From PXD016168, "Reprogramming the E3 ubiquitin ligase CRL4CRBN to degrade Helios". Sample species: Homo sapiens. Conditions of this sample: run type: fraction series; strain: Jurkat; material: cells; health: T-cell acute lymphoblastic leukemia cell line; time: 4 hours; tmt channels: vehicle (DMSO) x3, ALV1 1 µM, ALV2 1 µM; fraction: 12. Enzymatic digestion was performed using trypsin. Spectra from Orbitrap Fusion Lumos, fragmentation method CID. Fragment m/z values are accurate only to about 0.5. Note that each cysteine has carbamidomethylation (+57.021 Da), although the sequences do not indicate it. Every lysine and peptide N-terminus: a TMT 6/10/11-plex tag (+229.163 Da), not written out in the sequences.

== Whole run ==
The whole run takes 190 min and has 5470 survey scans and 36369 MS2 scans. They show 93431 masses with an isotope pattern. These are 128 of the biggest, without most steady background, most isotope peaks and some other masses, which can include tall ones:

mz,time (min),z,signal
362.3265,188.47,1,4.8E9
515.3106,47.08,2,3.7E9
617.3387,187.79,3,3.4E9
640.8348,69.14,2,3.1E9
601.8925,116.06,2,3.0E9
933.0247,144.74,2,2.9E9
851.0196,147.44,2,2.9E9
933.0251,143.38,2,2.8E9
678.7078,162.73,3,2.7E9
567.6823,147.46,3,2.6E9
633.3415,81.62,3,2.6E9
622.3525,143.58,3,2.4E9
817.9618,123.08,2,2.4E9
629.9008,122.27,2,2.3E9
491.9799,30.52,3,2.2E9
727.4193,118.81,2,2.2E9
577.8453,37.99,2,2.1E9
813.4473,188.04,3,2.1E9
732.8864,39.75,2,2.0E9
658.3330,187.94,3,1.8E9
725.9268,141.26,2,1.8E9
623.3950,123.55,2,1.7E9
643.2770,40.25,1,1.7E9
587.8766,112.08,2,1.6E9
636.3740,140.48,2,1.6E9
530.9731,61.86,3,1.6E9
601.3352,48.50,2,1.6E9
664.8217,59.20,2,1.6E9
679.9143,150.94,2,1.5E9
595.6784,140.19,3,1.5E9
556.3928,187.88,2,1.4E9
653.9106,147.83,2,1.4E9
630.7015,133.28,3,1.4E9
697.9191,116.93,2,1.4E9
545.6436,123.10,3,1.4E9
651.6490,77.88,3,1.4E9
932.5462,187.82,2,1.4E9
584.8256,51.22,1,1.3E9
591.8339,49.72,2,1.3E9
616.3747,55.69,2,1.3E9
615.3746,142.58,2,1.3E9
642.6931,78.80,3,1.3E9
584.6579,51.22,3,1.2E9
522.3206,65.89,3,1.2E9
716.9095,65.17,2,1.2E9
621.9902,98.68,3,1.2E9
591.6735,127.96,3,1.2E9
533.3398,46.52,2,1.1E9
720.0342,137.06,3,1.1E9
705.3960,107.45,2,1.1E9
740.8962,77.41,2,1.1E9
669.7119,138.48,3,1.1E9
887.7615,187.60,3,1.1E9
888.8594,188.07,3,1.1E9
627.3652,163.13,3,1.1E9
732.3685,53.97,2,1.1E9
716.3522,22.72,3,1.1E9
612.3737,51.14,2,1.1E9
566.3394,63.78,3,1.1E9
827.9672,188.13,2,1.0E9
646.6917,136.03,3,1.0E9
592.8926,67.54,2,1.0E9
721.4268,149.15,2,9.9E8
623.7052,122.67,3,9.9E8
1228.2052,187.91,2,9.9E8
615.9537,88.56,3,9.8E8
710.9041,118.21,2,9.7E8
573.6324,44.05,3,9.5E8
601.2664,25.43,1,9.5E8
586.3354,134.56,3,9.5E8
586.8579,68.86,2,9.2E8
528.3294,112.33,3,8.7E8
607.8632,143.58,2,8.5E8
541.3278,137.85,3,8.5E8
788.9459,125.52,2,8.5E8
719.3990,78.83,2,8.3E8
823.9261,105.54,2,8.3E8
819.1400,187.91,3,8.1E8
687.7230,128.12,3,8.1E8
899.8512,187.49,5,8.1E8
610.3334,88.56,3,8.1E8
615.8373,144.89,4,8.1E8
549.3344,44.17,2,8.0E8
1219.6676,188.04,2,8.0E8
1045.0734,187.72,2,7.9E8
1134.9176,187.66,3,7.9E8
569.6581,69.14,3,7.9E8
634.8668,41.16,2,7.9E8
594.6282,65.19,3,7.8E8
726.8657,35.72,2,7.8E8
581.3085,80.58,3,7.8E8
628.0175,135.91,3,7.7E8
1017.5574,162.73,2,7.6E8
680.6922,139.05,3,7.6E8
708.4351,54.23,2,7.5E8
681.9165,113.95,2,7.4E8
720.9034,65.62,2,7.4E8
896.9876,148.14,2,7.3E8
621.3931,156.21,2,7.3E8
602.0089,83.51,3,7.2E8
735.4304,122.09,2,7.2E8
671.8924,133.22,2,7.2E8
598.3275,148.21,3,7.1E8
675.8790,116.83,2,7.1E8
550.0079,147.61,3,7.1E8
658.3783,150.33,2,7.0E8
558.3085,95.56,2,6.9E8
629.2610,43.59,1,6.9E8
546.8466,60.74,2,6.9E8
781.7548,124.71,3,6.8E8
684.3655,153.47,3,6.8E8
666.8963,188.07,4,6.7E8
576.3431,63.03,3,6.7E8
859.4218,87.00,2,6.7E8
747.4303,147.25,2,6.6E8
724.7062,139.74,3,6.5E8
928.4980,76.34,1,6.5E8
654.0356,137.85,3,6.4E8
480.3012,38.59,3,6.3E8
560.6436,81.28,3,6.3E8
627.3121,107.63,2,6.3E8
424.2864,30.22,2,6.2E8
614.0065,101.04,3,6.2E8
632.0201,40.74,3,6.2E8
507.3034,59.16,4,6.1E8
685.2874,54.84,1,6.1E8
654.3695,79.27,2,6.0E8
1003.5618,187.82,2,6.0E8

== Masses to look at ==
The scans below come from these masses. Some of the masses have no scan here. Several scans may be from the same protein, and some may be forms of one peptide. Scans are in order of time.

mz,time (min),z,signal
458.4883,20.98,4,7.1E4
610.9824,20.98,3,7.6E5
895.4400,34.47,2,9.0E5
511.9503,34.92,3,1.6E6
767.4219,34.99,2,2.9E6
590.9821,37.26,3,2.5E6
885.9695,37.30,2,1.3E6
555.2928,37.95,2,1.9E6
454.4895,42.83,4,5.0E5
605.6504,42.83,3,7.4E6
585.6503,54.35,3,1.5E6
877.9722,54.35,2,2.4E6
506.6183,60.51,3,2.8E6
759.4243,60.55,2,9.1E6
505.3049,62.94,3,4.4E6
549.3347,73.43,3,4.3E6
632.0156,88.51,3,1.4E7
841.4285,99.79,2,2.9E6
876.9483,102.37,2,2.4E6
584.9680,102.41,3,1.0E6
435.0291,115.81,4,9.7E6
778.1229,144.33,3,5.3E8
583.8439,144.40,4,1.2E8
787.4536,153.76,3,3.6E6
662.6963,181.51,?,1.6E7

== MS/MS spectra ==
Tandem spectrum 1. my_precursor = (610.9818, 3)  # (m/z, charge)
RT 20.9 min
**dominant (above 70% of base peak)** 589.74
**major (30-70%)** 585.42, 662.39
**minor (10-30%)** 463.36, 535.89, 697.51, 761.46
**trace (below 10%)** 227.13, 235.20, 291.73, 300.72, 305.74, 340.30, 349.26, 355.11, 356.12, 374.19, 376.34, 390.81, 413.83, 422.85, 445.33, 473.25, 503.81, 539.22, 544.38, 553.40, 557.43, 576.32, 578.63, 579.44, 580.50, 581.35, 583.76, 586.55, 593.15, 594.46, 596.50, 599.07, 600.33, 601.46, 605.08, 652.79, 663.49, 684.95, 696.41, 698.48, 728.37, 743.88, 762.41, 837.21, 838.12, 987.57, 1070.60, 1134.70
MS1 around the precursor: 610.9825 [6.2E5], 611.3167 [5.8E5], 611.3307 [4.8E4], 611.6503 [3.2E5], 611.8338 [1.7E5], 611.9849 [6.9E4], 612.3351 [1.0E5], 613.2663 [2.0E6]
What each peak is: [(376.34, "y1 +K"), (463.36, "y2 +S"), (600.33, "y3 +H"), (300.72, "y3 2+"), (697.51, "y4 +P"), (349.26, "y4 2+"), (422.85, "y5 2+ +M[+15.9949]"), (1070.60, "y7 +PE"), (535.89, "y7 2+"), (585.42, "y8 2+ +V"), (662.39, "b4"), (761.46, "b5 +V"), (987.57, "b7 +PE"), (1134.70, "b8 +M[+15.9949]"), (576.32, "y8-H2O 2+"), (605.08, "precursor-H2O 3+"), (601.46, "y3 13C"), (663.49, "b4 13C"), (698.48, "y4 13C"), (762.41, "b5 13C")]
First choice: DTTDVPEM[+15.9949]PHSK (confidence 0.99)
Protein: Isoform IB of Tyrosine-protein kinase ABL1 (ABL1, P00519-2) (or a close relative)

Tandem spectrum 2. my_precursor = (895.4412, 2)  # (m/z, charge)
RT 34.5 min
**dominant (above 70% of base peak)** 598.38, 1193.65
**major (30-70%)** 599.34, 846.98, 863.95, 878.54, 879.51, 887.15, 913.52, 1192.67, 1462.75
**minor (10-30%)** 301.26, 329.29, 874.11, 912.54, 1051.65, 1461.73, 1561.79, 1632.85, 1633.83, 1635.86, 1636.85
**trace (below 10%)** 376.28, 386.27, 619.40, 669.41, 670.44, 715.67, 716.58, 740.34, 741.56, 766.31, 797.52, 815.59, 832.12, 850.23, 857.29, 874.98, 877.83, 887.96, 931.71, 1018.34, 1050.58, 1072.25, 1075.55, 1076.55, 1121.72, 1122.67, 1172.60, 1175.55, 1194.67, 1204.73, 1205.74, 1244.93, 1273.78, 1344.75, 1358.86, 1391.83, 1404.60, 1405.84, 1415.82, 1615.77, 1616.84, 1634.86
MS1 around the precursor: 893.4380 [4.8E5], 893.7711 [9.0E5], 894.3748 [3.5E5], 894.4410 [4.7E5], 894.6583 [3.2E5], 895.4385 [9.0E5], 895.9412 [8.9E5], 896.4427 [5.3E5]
What each peak is: [(376.28, "y4"), (619.40, "y7 +TAA"), (878.54, "y9 +CV"), (1050.58, "y11 +GD"), (1192.67, "y13 +AA"), (1404.60, "y15 +PD"), (1461.73, "y16 +G"), (329.29, "b1 +V"), (386.27, "b2 +G"), (598.38, "b4 +PD"), (669.41, "b5 +A"), (740.34, "b6 +A"), (797.52, "b7 +G"), (912.54, "b8 +D"), (1615.77, "b16"), (1175.55, "y13-NH3"), (301.26, "a1"), (599.34, "b4 13C"), (670.44, "b5 13C")]
First choice: VGPDAAGDCVTAASGGR (confidence 0.99)
Protein: Inactive phospholipase C-like protein 1 (PLCL1, Q15111)

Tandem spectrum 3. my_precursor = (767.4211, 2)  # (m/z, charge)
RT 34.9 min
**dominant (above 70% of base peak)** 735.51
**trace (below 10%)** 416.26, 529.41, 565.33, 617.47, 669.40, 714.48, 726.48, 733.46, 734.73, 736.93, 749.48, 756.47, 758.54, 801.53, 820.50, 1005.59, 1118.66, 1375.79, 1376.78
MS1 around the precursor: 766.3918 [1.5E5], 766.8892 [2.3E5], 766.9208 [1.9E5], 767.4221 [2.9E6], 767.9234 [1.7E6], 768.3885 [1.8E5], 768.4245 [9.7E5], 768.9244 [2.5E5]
What each peak is: [(617.47, "y4"), (714.48, "y5 +P"), (416.26, "b2 +GE"), (529.41, "b3 +L"), (733.46, "b5 +GM[+15.9949]"), (820.50, "b6 +S"), (758.54, "precursor-H2O 2+")]
First choice: GELGM[+15.9949]SPPGSK (confidence 0.90)
Protein: Chromobox protein homolog 2 (CBX2, Q14781)

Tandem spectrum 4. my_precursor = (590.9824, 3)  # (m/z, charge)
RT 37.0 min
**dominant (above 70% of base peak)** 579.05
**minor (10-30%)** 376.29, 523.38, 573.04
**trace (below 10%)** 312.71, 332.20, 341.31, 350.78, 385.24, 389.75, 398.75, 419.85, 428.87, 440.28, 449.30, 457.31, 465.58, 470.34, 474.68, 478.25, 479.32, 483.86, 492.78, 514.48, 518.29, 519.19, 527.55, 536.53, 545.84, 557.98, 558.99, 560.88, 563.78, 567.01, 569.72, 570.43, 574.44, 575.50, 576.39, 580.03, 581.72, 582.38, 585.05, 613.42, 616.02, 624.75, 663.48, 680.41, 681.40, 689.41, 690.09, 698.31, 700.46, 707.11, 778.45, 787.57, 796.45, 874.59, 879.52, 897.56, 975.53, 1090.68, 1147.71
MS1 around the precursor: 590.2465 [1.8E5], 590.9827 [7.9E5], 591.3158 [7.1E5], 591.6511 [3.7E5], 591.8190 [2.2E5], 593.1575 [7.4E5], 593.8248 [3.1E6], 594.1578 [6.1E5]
What each peak is: [(376.29, "y1 +K"), (523.38, "y2 +M[+15.9949]"), (681.40, "y4 +GT"), (341.31, "y4 2+"), (796.45, "y5 +D"), (398.75, "y5 2+"), (449.30, "y6 2+ +T"), (536.53, "y8 2+ +SS"), (613.42, "b5"), (700.46, "b6 +S"), (787.57, "b7 +S"), (874.59, "b8 +S"), (975.53, "b9 +T"), (1090.68, "b10 +D"), (574.44, "b11 2+ +G"), (663.48, "y4-H2O"), (778.45, "y5-H2O"), (385.24, "b7-H2O 2+"), (428.87, "b8-H2O 2+"), (479.32, "b9-H2O 2+"), (689.41, "b13-H2O 2+")]
First choice: GGLGVSSSTDGTM[+15.9949]K (confidence 0.99)
Protein: Proteasomal ATPase-associated factor 1 (PAAF1, Q9BRP4)

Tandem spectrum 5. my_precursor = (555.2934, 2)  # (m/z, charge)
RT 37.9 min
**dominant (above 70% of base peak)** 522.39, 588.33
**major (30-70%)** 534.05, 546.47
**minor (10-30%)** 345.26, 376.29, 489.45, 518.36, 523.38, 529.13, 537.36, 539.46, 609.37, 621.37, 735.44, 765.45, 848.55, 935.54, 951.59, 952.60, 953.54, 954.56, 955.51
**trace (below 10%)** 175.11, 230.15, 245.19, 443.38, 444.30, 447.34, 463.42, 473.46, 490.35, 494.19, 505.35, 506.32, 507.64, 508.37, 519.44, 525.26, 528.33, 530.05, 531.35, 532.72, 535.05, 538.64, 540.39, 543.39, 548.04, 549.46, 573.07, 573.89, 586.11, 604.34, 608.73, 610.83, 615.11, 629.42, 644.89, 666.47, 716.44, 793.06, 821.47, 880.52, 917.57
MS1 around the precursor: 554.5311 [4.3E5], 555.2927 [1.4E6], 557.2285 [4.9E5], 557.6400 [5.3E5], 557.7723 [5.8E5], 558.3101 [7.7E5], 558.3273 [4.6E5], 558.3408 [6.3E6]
What each peak is: [(175.11, "y1 +R"), (522.39, "y4 +FLS"), (765.45, "y6 +QD"), (345.26, "b1 +D"), (473.46, "b2 +Q"), (588.33, "b3 +D"), (735.44, "b4 +F"), (848.55, "b5 +L"), (935.54, "b6 +S"), (245.19, "y2-NH3"), (505.35, "y4-NH3"), (917.57, "b6-H2O"), (546.47, "precursor-H2O 2+"), (523.38, "y4 13C")]
First choice: DQDFLSR (confidence 0.98)
Protein: Coiled-coil domain-containing protein 15 (CCDC15, Q0P6D6)

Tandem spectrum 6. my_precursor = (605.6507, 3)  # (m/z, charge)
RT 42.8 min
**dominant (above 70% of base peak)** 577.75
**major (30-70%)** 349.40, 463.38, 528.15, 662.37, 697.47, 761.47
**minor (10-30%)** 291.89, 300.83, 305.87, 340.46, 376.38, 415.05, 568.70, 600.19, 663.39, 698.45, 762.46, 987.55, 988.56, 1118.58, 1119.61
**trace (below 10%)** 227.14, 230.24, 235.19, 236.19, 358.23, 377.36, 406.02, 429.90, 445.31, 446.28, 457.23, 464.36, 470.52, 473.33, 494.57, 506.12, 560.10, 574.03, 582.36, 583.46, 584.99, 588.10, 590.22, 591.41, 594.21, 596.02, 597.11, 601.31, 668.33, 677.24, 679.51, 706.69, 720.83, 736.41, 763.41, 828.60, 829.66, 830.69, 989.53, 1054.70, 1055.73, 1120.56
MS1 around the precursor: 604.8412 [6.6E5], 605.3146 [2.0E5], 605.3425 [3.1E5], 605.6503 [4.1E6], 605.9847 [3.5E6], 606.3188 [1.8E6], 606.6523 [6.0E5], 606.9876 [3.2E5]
Relative to scan 1, this peptide measures about 15.99 Da lighter. Recurring here: scan 1's b4, b5, b7, y1, y2, y3 2+, y4 and y4 2+. Moved by the same mass, divided by the ion's charge: that scan's b8 to 1118.58, y5 2+ to 415.05, y7 to 1054.70, y7 2+ to 528.15, y8 2+ to 577.75.
What each peak is: [(376.38, "y1 +K"), (463.38, "y2 +S"), (300.83, "y3 2+ +H"), (697.47, "y4 +P"), (349.40, "y4 2+"), (828.60, "y5 +M"), (415.05, "y5 2+"), (1054.70, "y7 +PE"), (528.15, "y7 2+"), (577.75, "y8 2+ +V"), (662.37, "b4"), (761.47, "b5 +V"), (429.90, "b6 2+ +P"), (987.55, "b7 +E"), (1118.58, "b8 +M"), (445.31, "y2-H2O"), (582.36, "y3-H2O"), (583.46, "y3-NH3"), (679.51, "y4-H2O"), (677.24, "b10 2+ or y10-NH3 2+"), (377.36, "y1 13C"), (464.36, "y2 13C"), (663.39, "b4 13C")]
First choice: DTTDVPEMPHSK (confidence 0.99)
Protein: Isoform IB of Tyrosine-protein kinase ABL1 (ABL1, P00519-2) (or a close relative)

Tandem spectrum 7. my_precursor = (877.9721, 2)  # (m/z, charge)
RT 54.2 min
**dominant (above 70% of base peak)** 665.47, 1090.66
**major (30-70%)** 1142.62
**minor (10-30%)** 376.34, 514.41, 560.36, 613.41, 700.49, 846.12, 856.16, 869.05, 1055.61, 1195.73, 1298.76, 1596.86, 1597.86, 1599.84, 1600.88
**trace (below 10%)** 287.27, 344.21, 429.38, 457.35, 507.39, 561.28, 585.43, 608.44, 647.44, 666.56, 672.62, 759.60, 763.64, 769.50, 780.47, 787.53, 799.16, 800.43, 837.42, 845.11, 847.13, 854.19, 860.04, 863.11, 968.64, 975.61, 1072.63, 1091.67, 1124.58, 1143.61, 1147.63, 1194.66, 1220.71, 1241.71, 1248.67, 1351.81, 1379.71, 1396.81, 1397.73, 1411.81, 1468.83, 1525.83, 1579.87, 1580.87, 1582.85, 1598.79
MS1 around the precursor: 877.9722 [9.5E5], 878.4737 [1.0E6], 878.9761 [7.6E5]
Compared with scan 4, this peptide measures about 16.00 Da lighter. Shared peaks include that scan's b5, b6, b7, b9, b10 and y1. Shifted by that mass: that scan's y2 to 507.39, y4 to 665.47, y5 to 780.47.
What each peak is: [(376.34, "y1 +K"), (507.39, "y2 +M"), (608.44, "y3 +T"), (665.47, "y4 +G"), (780.47, "y5 +D"), (968.64, "y7 +ST"), (1055.61, "y8 +S"), (1142.62, "y9 +S"), (1241.71, "y10 +V"), (1298.76, "y11 +G"), (1411.81, "y12 +L"), (1468.83, "y13 +G"), (287.27, "b1 +G"), (344.21, "b2 +G"), (457.35, "b3 +L"), (514.41, "b4 +G"), (613.41, "b5 +V"), (700.49, "b6 +S"), (787.53, "b7 +S"), (975.61, "b9 +ST"), (1090.66, "b10 +D"), (1147.63, "b11 +G"), (1248.67, "b12 +T"), (1379.71, "b13 +M"), (647.44, "y4-H2O"), (1124.58, "y9-H2O"), (769.50, "b7-H2O"), (1072.63, "b10-H2O"), (429.38, "a3"), (585.43, "a5"), (869.05, "precursor-H2O 2+"), (666.56, "y4 13C"), (1091.67, "b10 13C"), (1143.61, "y9 13C")]
First choice: GGLGVSSSTDGTMK (confidence 0.99)
Protein: Proteasomal ATPase-associated factor 1 (PAAF1, Q9BRP4)

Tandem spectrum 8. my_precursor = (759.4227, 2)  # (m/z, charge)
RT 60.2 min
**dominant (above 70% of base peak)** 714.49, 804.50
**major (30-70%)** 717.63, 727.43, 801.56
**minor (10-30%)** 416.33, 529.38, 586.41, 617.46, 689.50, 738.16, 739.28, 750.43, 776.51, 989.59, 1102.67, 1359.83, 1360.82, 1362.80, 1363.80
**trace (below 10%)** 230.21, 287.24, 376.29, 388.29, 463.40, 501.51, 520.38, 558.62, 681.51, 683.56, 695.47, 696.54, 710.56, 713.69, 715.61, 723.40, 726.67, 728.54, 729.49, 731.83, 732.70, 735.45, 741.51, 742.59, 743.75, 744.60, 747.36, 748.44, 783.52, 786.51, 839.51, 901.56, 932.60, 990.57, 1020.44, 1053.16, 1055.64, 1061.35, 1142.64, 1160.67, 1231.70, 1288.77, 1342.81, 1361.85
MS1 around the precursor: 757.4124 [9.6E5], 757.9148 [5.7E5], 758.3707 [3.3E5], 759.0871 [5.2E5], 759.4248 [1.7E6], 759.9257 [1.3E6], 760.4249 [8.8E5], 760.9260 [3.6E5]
Against scan 3, the neutral mass is about 16.00 Da lighter. The peaks in common include that scan's b2, b3, y4 and y5. Shifted by that mass: scan 3's b5 to 717.63, b6 to 804.50.
What each peak is: [(376.29, "y1 +K"), (463.40, "y2 +S"), (520.38, "y3 +G"), (617.46, "y4 +P"), (714.49, "y5 +P"), (801.56, "y6 +S"), (932.60, "y7 +M"), (989.59, "y8 +G"), (1102.67, "y9 +L"), (1231.70, "y10 +E"), (287.24, "b1 +G"), (416.33, "b2 +E"), (529.38, "b3 +L"), (586.41, "b4 +G"), (717.63, "b5 +M"), (804.50, "b6 +S"), (901.56, "b7 +P"), (1055.64, "b9 +PG"), (1142.64, "b10 +S"), (696.54, "y5-H2O"), (783.52, "y6-H2O"), (786.51, "b6-H2O"), (388.29, "a2"), (501.51, "a3"), (689.50, "a5"), (776.51, "a6"), (750.43, "precursor-H2O 2+"), (715.61, "y5 13C"), (990.57, "y8 13C")]
First choice: GELGMSPPGSK (confidence 0.99)
Protein: Chromobox protein homolog 2 (CBX2, Q14781)

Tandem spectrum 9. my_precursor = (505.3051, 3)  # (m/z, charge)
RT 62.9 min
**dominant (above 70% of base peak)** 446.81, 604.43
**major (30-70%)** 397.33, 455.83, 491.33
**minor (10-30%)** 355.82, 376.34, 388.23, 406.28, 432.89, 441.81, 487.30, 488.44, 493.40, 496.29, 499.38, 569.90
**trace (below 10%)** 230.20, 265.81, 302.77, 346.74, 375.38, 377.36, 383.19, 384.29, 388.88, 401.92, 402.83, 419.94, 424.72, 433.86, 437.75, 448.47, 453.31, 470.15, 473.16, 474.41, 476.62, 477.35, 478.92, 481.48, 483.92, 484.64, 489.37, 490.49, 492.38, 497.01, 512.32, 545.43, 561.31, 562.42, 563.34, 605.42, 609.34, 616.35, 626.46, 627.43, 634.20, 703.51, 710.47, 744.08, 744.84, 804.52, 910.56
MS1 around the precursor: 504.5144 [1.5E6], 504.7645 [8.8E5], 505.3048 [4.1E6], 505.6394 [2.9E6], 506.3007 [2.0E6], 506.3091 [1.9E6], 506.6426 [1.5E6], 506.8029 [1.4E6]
What each peak is: [(376.34, "y1 +K"), (491.33, "y2 +D"), (604.43, "y3 +L"), (703.51, "y4 +V"), (804.52, "y5 +T"), (402.83, "y5 2+"), (453.31, "y6 2+ +T"), (496.29, "b2 +EH"), (609.34, "b3 +L"), (710.47, "b4 +T"), (355.82, "b4 2+"), (406.28, "b5 2+ +T"), (910.56, "b6 +V"), (455.83, "b6 2+"), (512.32, "b7 2+ +L"), (397.33, "b5-H2O 2+"), (446.81, "b6-H2O 2+"), (499.38, "precursor-H2O 3+"), (377.36, "y1 13C"), (492.38, "y2 13C"), (605.42, "y3 13C")]
First choice: EHLTTVLDK (confidence 0.99)
Protein: Origin recognition complex subunit 3 (ORC3, Q9UBD5)

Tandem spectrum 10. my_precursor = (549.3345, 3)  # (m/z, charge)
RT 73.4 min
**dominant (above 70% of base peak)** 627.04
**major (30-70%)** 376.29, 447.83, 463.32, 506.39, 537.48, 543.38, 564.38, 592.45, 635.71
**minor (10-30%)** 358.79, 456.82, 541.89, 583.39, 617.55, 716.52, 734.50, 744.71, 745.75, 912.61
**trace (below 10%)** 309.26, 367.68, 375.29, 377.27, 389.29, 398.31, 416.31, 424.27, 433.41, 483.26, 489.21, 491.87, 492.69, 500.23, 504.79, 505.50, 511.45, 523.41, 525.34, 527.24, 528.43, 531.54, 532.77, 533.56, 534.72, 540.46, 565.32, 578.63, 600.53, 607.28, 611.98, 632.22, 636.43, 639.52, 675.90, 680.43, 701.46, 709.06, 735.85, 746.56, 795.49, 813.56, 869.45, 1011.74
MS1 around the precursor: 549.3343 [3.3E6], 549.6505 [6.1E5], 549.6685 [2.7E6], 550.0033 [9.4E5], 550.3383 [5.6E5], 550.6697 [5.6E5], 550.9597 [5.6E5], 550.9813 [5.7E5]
What each peak is: [(376.29, "y1 +K"), (463.32, "y2 +S"), (564.38, "y3 +T"), (734.50, "y5 +VA"), (398.31, "b2 +PA"), (511.45, "b3 +L"), (639.52, "b4 +Q"), (813.56, "b6 +SS"), (912.61, "b7 +V"), (456.82, "b7 2+"), (1011.74, "b8 +V"), (506.39, "b8 2+"), (541.89, "b9 2+ +A"), (592.45, "b10 2+ +T"), (635.71, "b11 2+ +S"), (716.52, "y5-H2O"), (795.49, "b6-H2O"), (447.83, "b7-H2O 2+"), (583.39, "b10-H2O 2+"), (627.04, "b11-H2O 2+"), (543.38, "precursor-H2O 3+"), (377.27, "y1 13C"), (565.32, "y3 13C")]
First choice: PALQSSVVATSK (confidence 0.99)
Protein: Pinin (PNN, Q9H307)

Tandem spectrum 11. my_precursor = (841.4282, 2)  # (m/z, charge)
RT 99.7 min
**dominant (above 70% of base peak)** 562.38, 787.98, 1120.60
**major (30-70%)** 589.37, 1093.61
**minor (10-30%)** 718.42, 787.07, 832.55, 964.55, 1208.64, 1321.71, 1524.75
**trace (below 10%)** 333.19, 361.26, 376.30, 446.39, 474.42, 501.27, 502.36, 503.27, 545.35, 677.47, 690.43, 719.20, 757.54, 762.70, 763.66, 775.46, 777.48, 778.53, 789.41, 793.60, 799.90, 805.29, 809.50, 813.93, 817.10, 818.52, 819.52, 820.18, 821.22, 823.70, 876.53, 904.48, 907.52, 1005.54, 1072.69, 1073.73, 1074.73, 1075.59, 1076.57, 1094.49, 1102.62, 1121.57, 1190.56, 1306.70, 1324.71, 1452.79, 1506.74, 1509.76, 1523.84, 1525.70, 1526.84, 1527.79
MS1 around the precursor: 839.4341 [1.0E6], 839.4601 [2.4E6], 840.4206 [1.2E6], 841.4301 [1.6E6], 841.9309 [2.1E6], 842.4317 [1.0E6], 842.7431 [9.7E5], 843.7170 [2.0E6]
What each peak is: [(376.30, "y1 +K"), (562.38, "y2 +W"), (677.47, "y3 +D"), (778.53, "y4 +T"), (964.55, "y6 +GE"), (1093.61, "y7 +E"), (1208.64, "y8 +D"), (1321.71, "y9 +I"), (361.26, "b1 +M"), (474.42, "b2 +I"), (589.37, "b3 +D"), (718.42, "b4 +E"), (775.46, "b5 +G"), (904.48, "b6 +E"), (1005.54, "b7 +T"), (1120.60, "b8 +D"), (1306.70, "b9 +W"), (1075.59, "y7-H2O"), (757.54, "b5-H2O"), (1102.62, "b8-H2O"), (333.19, "a1"), (446.39, "a2"), (832.55, "precursor-H2O 2+"), (1094.49, "y7 13C"), (1121.57, "b8 13C")]
First choice: MIDEGETDWK (confidence 0.99)
Protein: Inorganic pyrophosphatase (PPA1, Q15181)

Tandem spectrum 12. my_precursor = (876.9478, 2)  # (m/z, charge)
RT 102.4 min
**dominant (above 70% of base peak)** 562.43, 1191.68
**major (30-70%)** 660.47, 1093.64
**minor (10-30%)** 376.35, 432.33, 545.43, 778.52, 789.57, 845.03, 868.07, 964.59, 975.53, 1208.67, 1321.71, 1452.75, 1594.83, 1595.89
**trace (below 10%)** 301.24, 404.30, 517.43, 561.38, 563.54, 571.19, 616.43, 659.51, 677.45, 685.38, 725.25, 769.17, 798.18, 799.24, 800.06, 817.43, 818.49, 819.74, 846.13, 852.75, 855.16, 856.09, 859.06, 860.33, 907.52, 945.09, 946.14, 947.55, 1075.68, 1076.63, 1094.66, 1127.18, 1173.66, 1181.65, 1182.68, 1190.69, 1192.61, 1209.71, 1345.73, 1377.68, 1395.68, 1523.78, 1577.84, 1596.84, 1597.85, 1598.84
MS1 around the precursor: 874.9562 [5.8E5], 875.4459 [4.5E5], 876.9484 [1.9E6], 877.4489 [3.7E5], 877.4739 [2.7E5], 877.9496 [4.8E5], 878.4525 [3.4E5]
Against scan 11, the neutral mass is about 71.04 Da heavier. Recurring here: that scan's y1, y2, y3, y4, y6, y7, y8 and y9. Shifted by that mass: that scan's b1 to 432.33 (b2 here), b2 to 545.43 (b3 here), b3 to 660.47 (b4 here), b4 to 789.57 (b5 here), b6 to 975.53 (b7 here).
What each peak is: [(376.35, "y1 +K"), (562.43, "y2 +W"), (677.45, "y3 +D"), (778.52, "y4 +T"), (907.52, "y5 +E"), (964.59, "y6 +G"), (1093.64, "y7 +E"), (1208.67, "y8 +D"), (1321.71, "y9 +I"), (1452.75, "y10 +M"), (301.24, "b1 +A"), (432.33, "b2 +M"), (545.43, "b3 +I"), (660.47, "b4 +D"), (789.57, "b5 +E"), (975.53, "b7 +GE"), (1191.68, "b9 +TD"), (1377.68, "b10 +W"), (659.51, "y3-H2O"), (1075.68, "y7-H2O"), (1190.69, "y8-H2O"), (1173.66, "b9-H2O"), (404.30, "a2"), (517.43, "a3"), (818.49, "a6"), (868.07, "precursor-H2O 2+"), (563.54, "y2 13C"), (1094.66, "y7 13C"), (1192.61, "b9 13C"), (1209.71, "y8 13C")]
First choice: AMIDEGETDWK (confidence 0.99)
Protein: Inorganic pyrophosphatase (PPA1, Q15181)

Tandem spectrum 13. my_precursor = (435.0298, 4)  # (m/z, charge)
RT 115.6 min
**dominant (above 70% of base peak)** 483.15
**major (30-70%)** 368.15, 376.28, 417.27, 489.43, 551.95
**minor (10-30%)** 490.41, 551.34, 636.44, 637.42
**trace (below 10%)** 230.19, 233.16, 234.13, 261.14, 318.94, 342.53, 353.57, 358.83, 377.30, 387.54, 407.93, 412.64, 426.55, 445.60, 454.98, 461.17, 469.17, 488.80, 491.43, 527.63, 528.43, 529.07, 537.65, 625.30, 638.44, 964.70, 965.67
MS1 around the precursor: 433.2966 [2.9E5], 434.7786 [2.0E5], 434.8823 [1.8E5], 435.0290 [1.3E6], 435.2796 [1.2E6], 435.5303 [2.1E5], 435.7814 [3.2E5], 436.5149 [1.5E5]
What each peak is: [(376.28, "y1 +K"), (489.43, "y2 +I"), (636.44, "y3 +F"), (318.94, "y3 2+"), (387.54, "y4 2+ +H"), (426.55, "b6 2+"), (964.70, "b7 +L"), (551.34, "b8 2+ +H"), (368.15, "b8 3+"), (417.27, "b9 3+ or b6-H2O 2+"), (483.15, "b7 2+ or b2"), (377.30, "y1 13C")]
First choice: RPSLPALHFIK (confidence 0.99)
Protein: Isoform IB of Tyrosine-protein kinase ABL1 (ABL1, P00519-2)

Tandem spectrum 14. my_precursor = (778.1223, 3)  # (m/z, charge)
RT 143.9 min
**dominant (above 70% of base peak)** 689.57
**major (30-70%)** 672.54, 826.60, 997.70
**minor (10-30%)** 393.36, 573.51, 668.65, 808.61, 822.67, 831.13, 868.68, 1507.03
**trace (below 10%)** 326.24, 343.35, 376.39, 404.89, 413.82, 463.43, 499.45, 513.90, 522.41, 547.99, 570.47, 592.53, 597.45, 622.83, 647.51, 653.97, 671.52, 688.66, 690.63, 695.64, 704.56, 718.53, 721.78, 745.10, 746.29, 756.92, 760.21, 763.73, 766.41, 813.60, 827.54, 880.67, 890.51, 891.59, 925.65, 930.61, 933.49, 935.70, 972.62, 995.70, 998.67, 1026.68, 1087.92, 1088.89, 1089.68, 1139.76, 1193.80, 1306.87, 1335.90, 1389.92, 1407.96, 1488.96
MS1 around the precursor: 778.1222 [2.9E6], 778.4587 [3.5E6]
What each peak is: [(376.39, "y1 +K"), (463.43, "y2 +S"), (592.53, "y3 +E"), (689.57, "y4 +P"), (826.60, "y5 +H"), (925.65, "y6 +V"), (1026.68, "y7 +T"), (513.90, "y7 2+"), (1139.76, "y8 +L"), (570.47, "y8 2+"), (1335.90, "y10 +PV"), (668.65, "y10 2+"), (831.13, "y13 2+ +PVE"), (880.67, "y14 2+ +V"), (995.70, "y16 2+ +TE"), (343.35, "b1 +L"), (573.51, "b3 +TE"), (672.54, "b4 +V"), (868.68, "b6 +PV"), (997.70, "b7 +E"), (547.99, "b8 2+ +P"), (1193.80, "b9 +V"), (597.45, "b9 2+"), (1306.87, "b10 +L"), (653.97, "b10 2+"), (1407.96, "b11 +T"), (704.56, "b11 2+"), (1507.03, "b12 +V"), (822.67, "b13 2+ +H"), (935.70, "b15 2+ +PE"), (671.52, "y4-H2O"), (808.61, "y5-H2O"), (1389.92, "b11-H2O"), (695.64, "b11-H2O 2+"), (1488.96, "b12-H2O"), (745.10, "b12-H2O 2+"), (813.60, "b13-H2O 2+"), (690.63, "y4 13C"), (827.54, "y5 13C"), (998.67, "b7 13C")]
First choice: LTEVPVEPVLTVHPESK (confidence 0.99)
Protein: Pinin (PNN, Q9H307)

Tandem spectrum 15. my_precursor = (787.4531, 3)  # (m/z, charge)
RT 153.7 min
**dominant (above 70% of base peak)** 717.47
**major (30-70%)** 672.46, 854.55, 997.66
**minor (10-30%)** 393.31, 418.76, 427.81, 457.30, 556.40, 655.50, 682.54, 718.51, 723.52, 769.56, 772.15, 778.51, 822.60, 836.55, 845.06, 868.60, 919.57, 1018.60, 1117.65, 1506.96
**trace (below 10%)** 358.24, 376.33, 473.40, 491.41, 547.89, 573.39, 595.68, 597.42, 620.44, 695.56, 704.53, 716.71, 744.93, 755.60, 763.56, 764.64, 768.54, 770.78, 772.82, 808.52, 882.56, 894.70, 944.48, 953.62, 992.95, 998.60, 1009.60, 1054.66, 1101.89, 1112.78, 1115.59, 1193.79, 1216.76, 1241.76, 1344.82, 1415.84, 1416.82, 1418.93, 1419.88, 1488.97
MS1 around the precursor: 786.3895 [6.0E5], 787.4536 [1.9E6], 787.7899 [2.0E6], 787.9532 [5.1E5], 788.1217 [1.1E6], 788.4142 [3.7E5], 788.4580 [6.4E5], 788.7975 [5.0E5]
Relative to scan 14, this peptide measures about 27.99 Da heavier. Shared peaks include that scan's b7, b8 2+, b9, b9 2+, b11 2+, b12, b13 2+ and y1. Shifted by that mass: that scan's y2 to 491.41, y3 to 620.44, y4 to 717.47, y5 to 854.55, y6 to 953.62.
What each peak is: [(376.33, "y1 +K"), (491.41, "y2 +S[+27.9949]"), (620.44, "y3 +E"), (717.47, "y4 +P"), (854.55, "y5 +H"), (427.81, "y5 2+"), (953.62, "y6 +V"), (1054.66, "y7 +T"), (682.54, "y10 2+ +PVL"), (845.06, "y13 2+ +PVE"), (894.70, "y14 2+ +V"), (1009.60, "y16 2+ +TE"), (573.39, "b3 +LTE"), (672.46, "b4 +V"), (769.56, "b5 +P"), (868.60, "b6 +V"), (997.66, "b7 +E"), (547.89, "b8 2+ +P"), (1193.79, "b9 +V"), (597.42, "b9 2+"), (704.53, "b11 2+ +LT"), (1506.96, "b12 +V"), (822.60, "b13 2+ +H"), (358.24, "y1-H2O"), (473.40, "y2-H2O"), (695.56, "b11-H2O 2+"), (1488.97, "b12-H2O"), (744.93, "b12-H2O 2+"), (718.51, "y4 13C"), (998.60, "b7 13C")]
First choice: LTEVPVEPVLTVHPES[+27.9949]K (confidence 0.90)
Protein: Pinin (PNN, Q9H307)

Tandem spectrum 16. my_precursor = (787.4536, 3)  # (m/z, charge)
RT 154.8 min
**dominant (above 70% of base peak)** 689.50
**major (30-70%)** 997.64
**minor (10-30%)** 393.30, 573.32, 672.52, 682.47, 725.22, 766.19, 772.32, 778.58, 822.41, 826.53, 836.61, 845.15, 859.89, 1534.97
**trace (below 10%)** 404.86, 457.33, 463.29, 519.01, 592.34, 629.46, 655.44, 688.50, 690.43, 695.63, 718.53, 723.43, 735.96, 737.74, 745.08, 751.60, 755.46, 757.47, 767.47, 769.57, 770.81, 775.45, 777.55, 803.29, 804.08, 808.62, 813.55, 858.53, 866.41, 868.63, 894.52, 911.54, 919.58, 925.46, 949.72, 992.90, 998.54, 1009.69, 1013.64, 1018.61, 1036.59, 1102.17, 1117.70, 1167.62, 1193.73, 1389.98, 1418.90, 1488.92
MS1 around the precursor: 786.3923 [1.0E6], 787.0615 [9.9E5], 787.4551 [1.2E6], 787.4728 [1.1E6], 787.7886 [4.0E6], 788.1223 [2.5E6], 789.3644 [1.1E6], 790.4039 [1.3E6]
The same precursor as scan 15. A modification may sit on another residue here, which would move the fragments between the two sites. Shared peaks include scan 15's b5, b6, b7, b9, y10 2+, y13 2+, y14 2+ and y16 2+.
What each peak is: [(592.34, "y3 +ESK"), (689.50, "y4 +P"), (826.53, "y5 +H"), (925.46, "y6 +V"), (1167.62, "y8 +LT[+27.9949]"), (682.47, "y10 2+ +PV"), (845.15, "y13 2+ +PVE"), (894.52, "y14 2+ +V"), (1009.69, "y16 2+ +TE"), (573.32, "b3 +LTE"), (672.52, "b4 +V"), (769.57, "b5 +P"), (868.63, "b6 +V"), (997.64, "b7 +E"), (1193.73, "b9 +PV"), (718.53, "b11 2+ +LT[+27.9949]"), (1534.97, "b12 +V"), (836.61, "b13 2+ +H"), (949.72, "b15 2+ +PE"), (808.62, "y5-H2O"), (1036.59, "y7-H2O"), (751.60, "b5-H2O"), (690.43, "y4 13C"), (998.54, "b7 13C")]
First choice: LTEVPVEPVLT[+27.9949]VHPESK (confidence 0.90)
Protein: Pinin (PNN, Q9H307)

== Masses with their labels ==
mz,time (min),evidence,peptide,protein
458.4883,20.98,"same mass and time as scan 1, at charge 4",DTTDVPEM[+15.9949]PHSK,ABL1 (or a close relative)
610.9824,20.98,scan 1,DTTDVPEM[+15.9949]PHSK,ABL1 (or a close relative)
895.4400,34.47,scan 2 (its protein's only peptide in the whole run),VGPDAAGDCVTAASGGR,PLCL1 (rests on one peptide)
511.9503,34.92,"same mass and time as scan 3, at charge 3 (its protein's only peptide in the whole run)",GELGM[+15.9949]SPPGSK,CBX2 (rests on one peptide)
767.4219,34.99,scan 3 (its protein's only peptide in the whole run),GELGM[+15.9949]SPPGSK,CBX2 (rests on one peptide)
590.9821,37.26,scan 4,GGLGVSSSTDGTM[+15.9949]K,PAAF1
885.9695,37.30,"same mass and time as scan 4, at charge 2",GGLGVSSSTDGTM[+15.9949]K,PAAF1
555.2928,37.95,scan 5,DQDFLSR,CCDC15
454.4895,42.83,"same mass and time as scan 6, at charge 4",DTTDVPEMPHSK,ABL1 (or a close relative)
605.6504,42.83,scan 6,DTTDVPEMPHSK,ABL1 (or a close relative)
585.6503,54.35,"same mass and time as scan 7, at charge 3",GGLGVSSSTDGTMK,PAAF1
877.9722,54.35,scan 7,GGLGVSSSTDGTMK,PAAF1
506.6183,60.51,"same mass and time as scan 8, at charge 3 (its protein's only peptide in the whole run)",GELGMSPPGSK,CBX2 (rests on one peptide)
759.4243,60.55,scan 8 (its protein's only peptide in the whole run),GELGMSPPGSK,CBX2 (rests on one peptide)
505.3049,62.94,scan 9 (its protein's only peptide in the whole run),EHLTTVLDK,ORC3 (rests on one peptide)
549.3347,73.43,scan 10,PALQSSVVATSK,PNN
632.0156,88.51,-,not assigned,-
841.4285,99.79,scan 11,MIDEGETDWK,PPA1
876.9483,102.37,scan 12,AMIDEGETDWK,PPA1
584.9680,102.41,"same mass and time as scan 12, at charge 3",AMIDEGETDWK,PPA1
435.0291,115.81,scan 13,RPSLPALHFIK,ABL1
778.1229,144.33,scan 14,LTEVPVEPVLTVHPESK,PNN
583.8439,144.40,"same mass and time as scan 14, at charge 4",LTEVPVEPVLTVHPESK,PNN
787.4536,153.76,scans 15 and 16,LTEVPVEPVLTVHPES[+27.9949]K,PNN
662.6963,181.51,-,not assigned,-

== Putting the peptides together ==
- Scans 1, 6 and 13: 2 peptides of Isoform IB of Tyrosine-protein kinase ABL1 (ABL1, P00519-2). These scans cover residues 14-24 and 562-573 of its 1149 residues. 1 of the peptides could also come from a close relative.
- Scans 10, 14, 15 and 16: 2 peptides of Pinin (PNN, Q9H307). These scans cover residues 110-121 and 537-553 of its 717 residues.
- Scans 11 and 12: 2 peptides of Inorganic pyrophosphatase (PPA1, Q15181). These scans cover residues 145-155 of its 289 residues.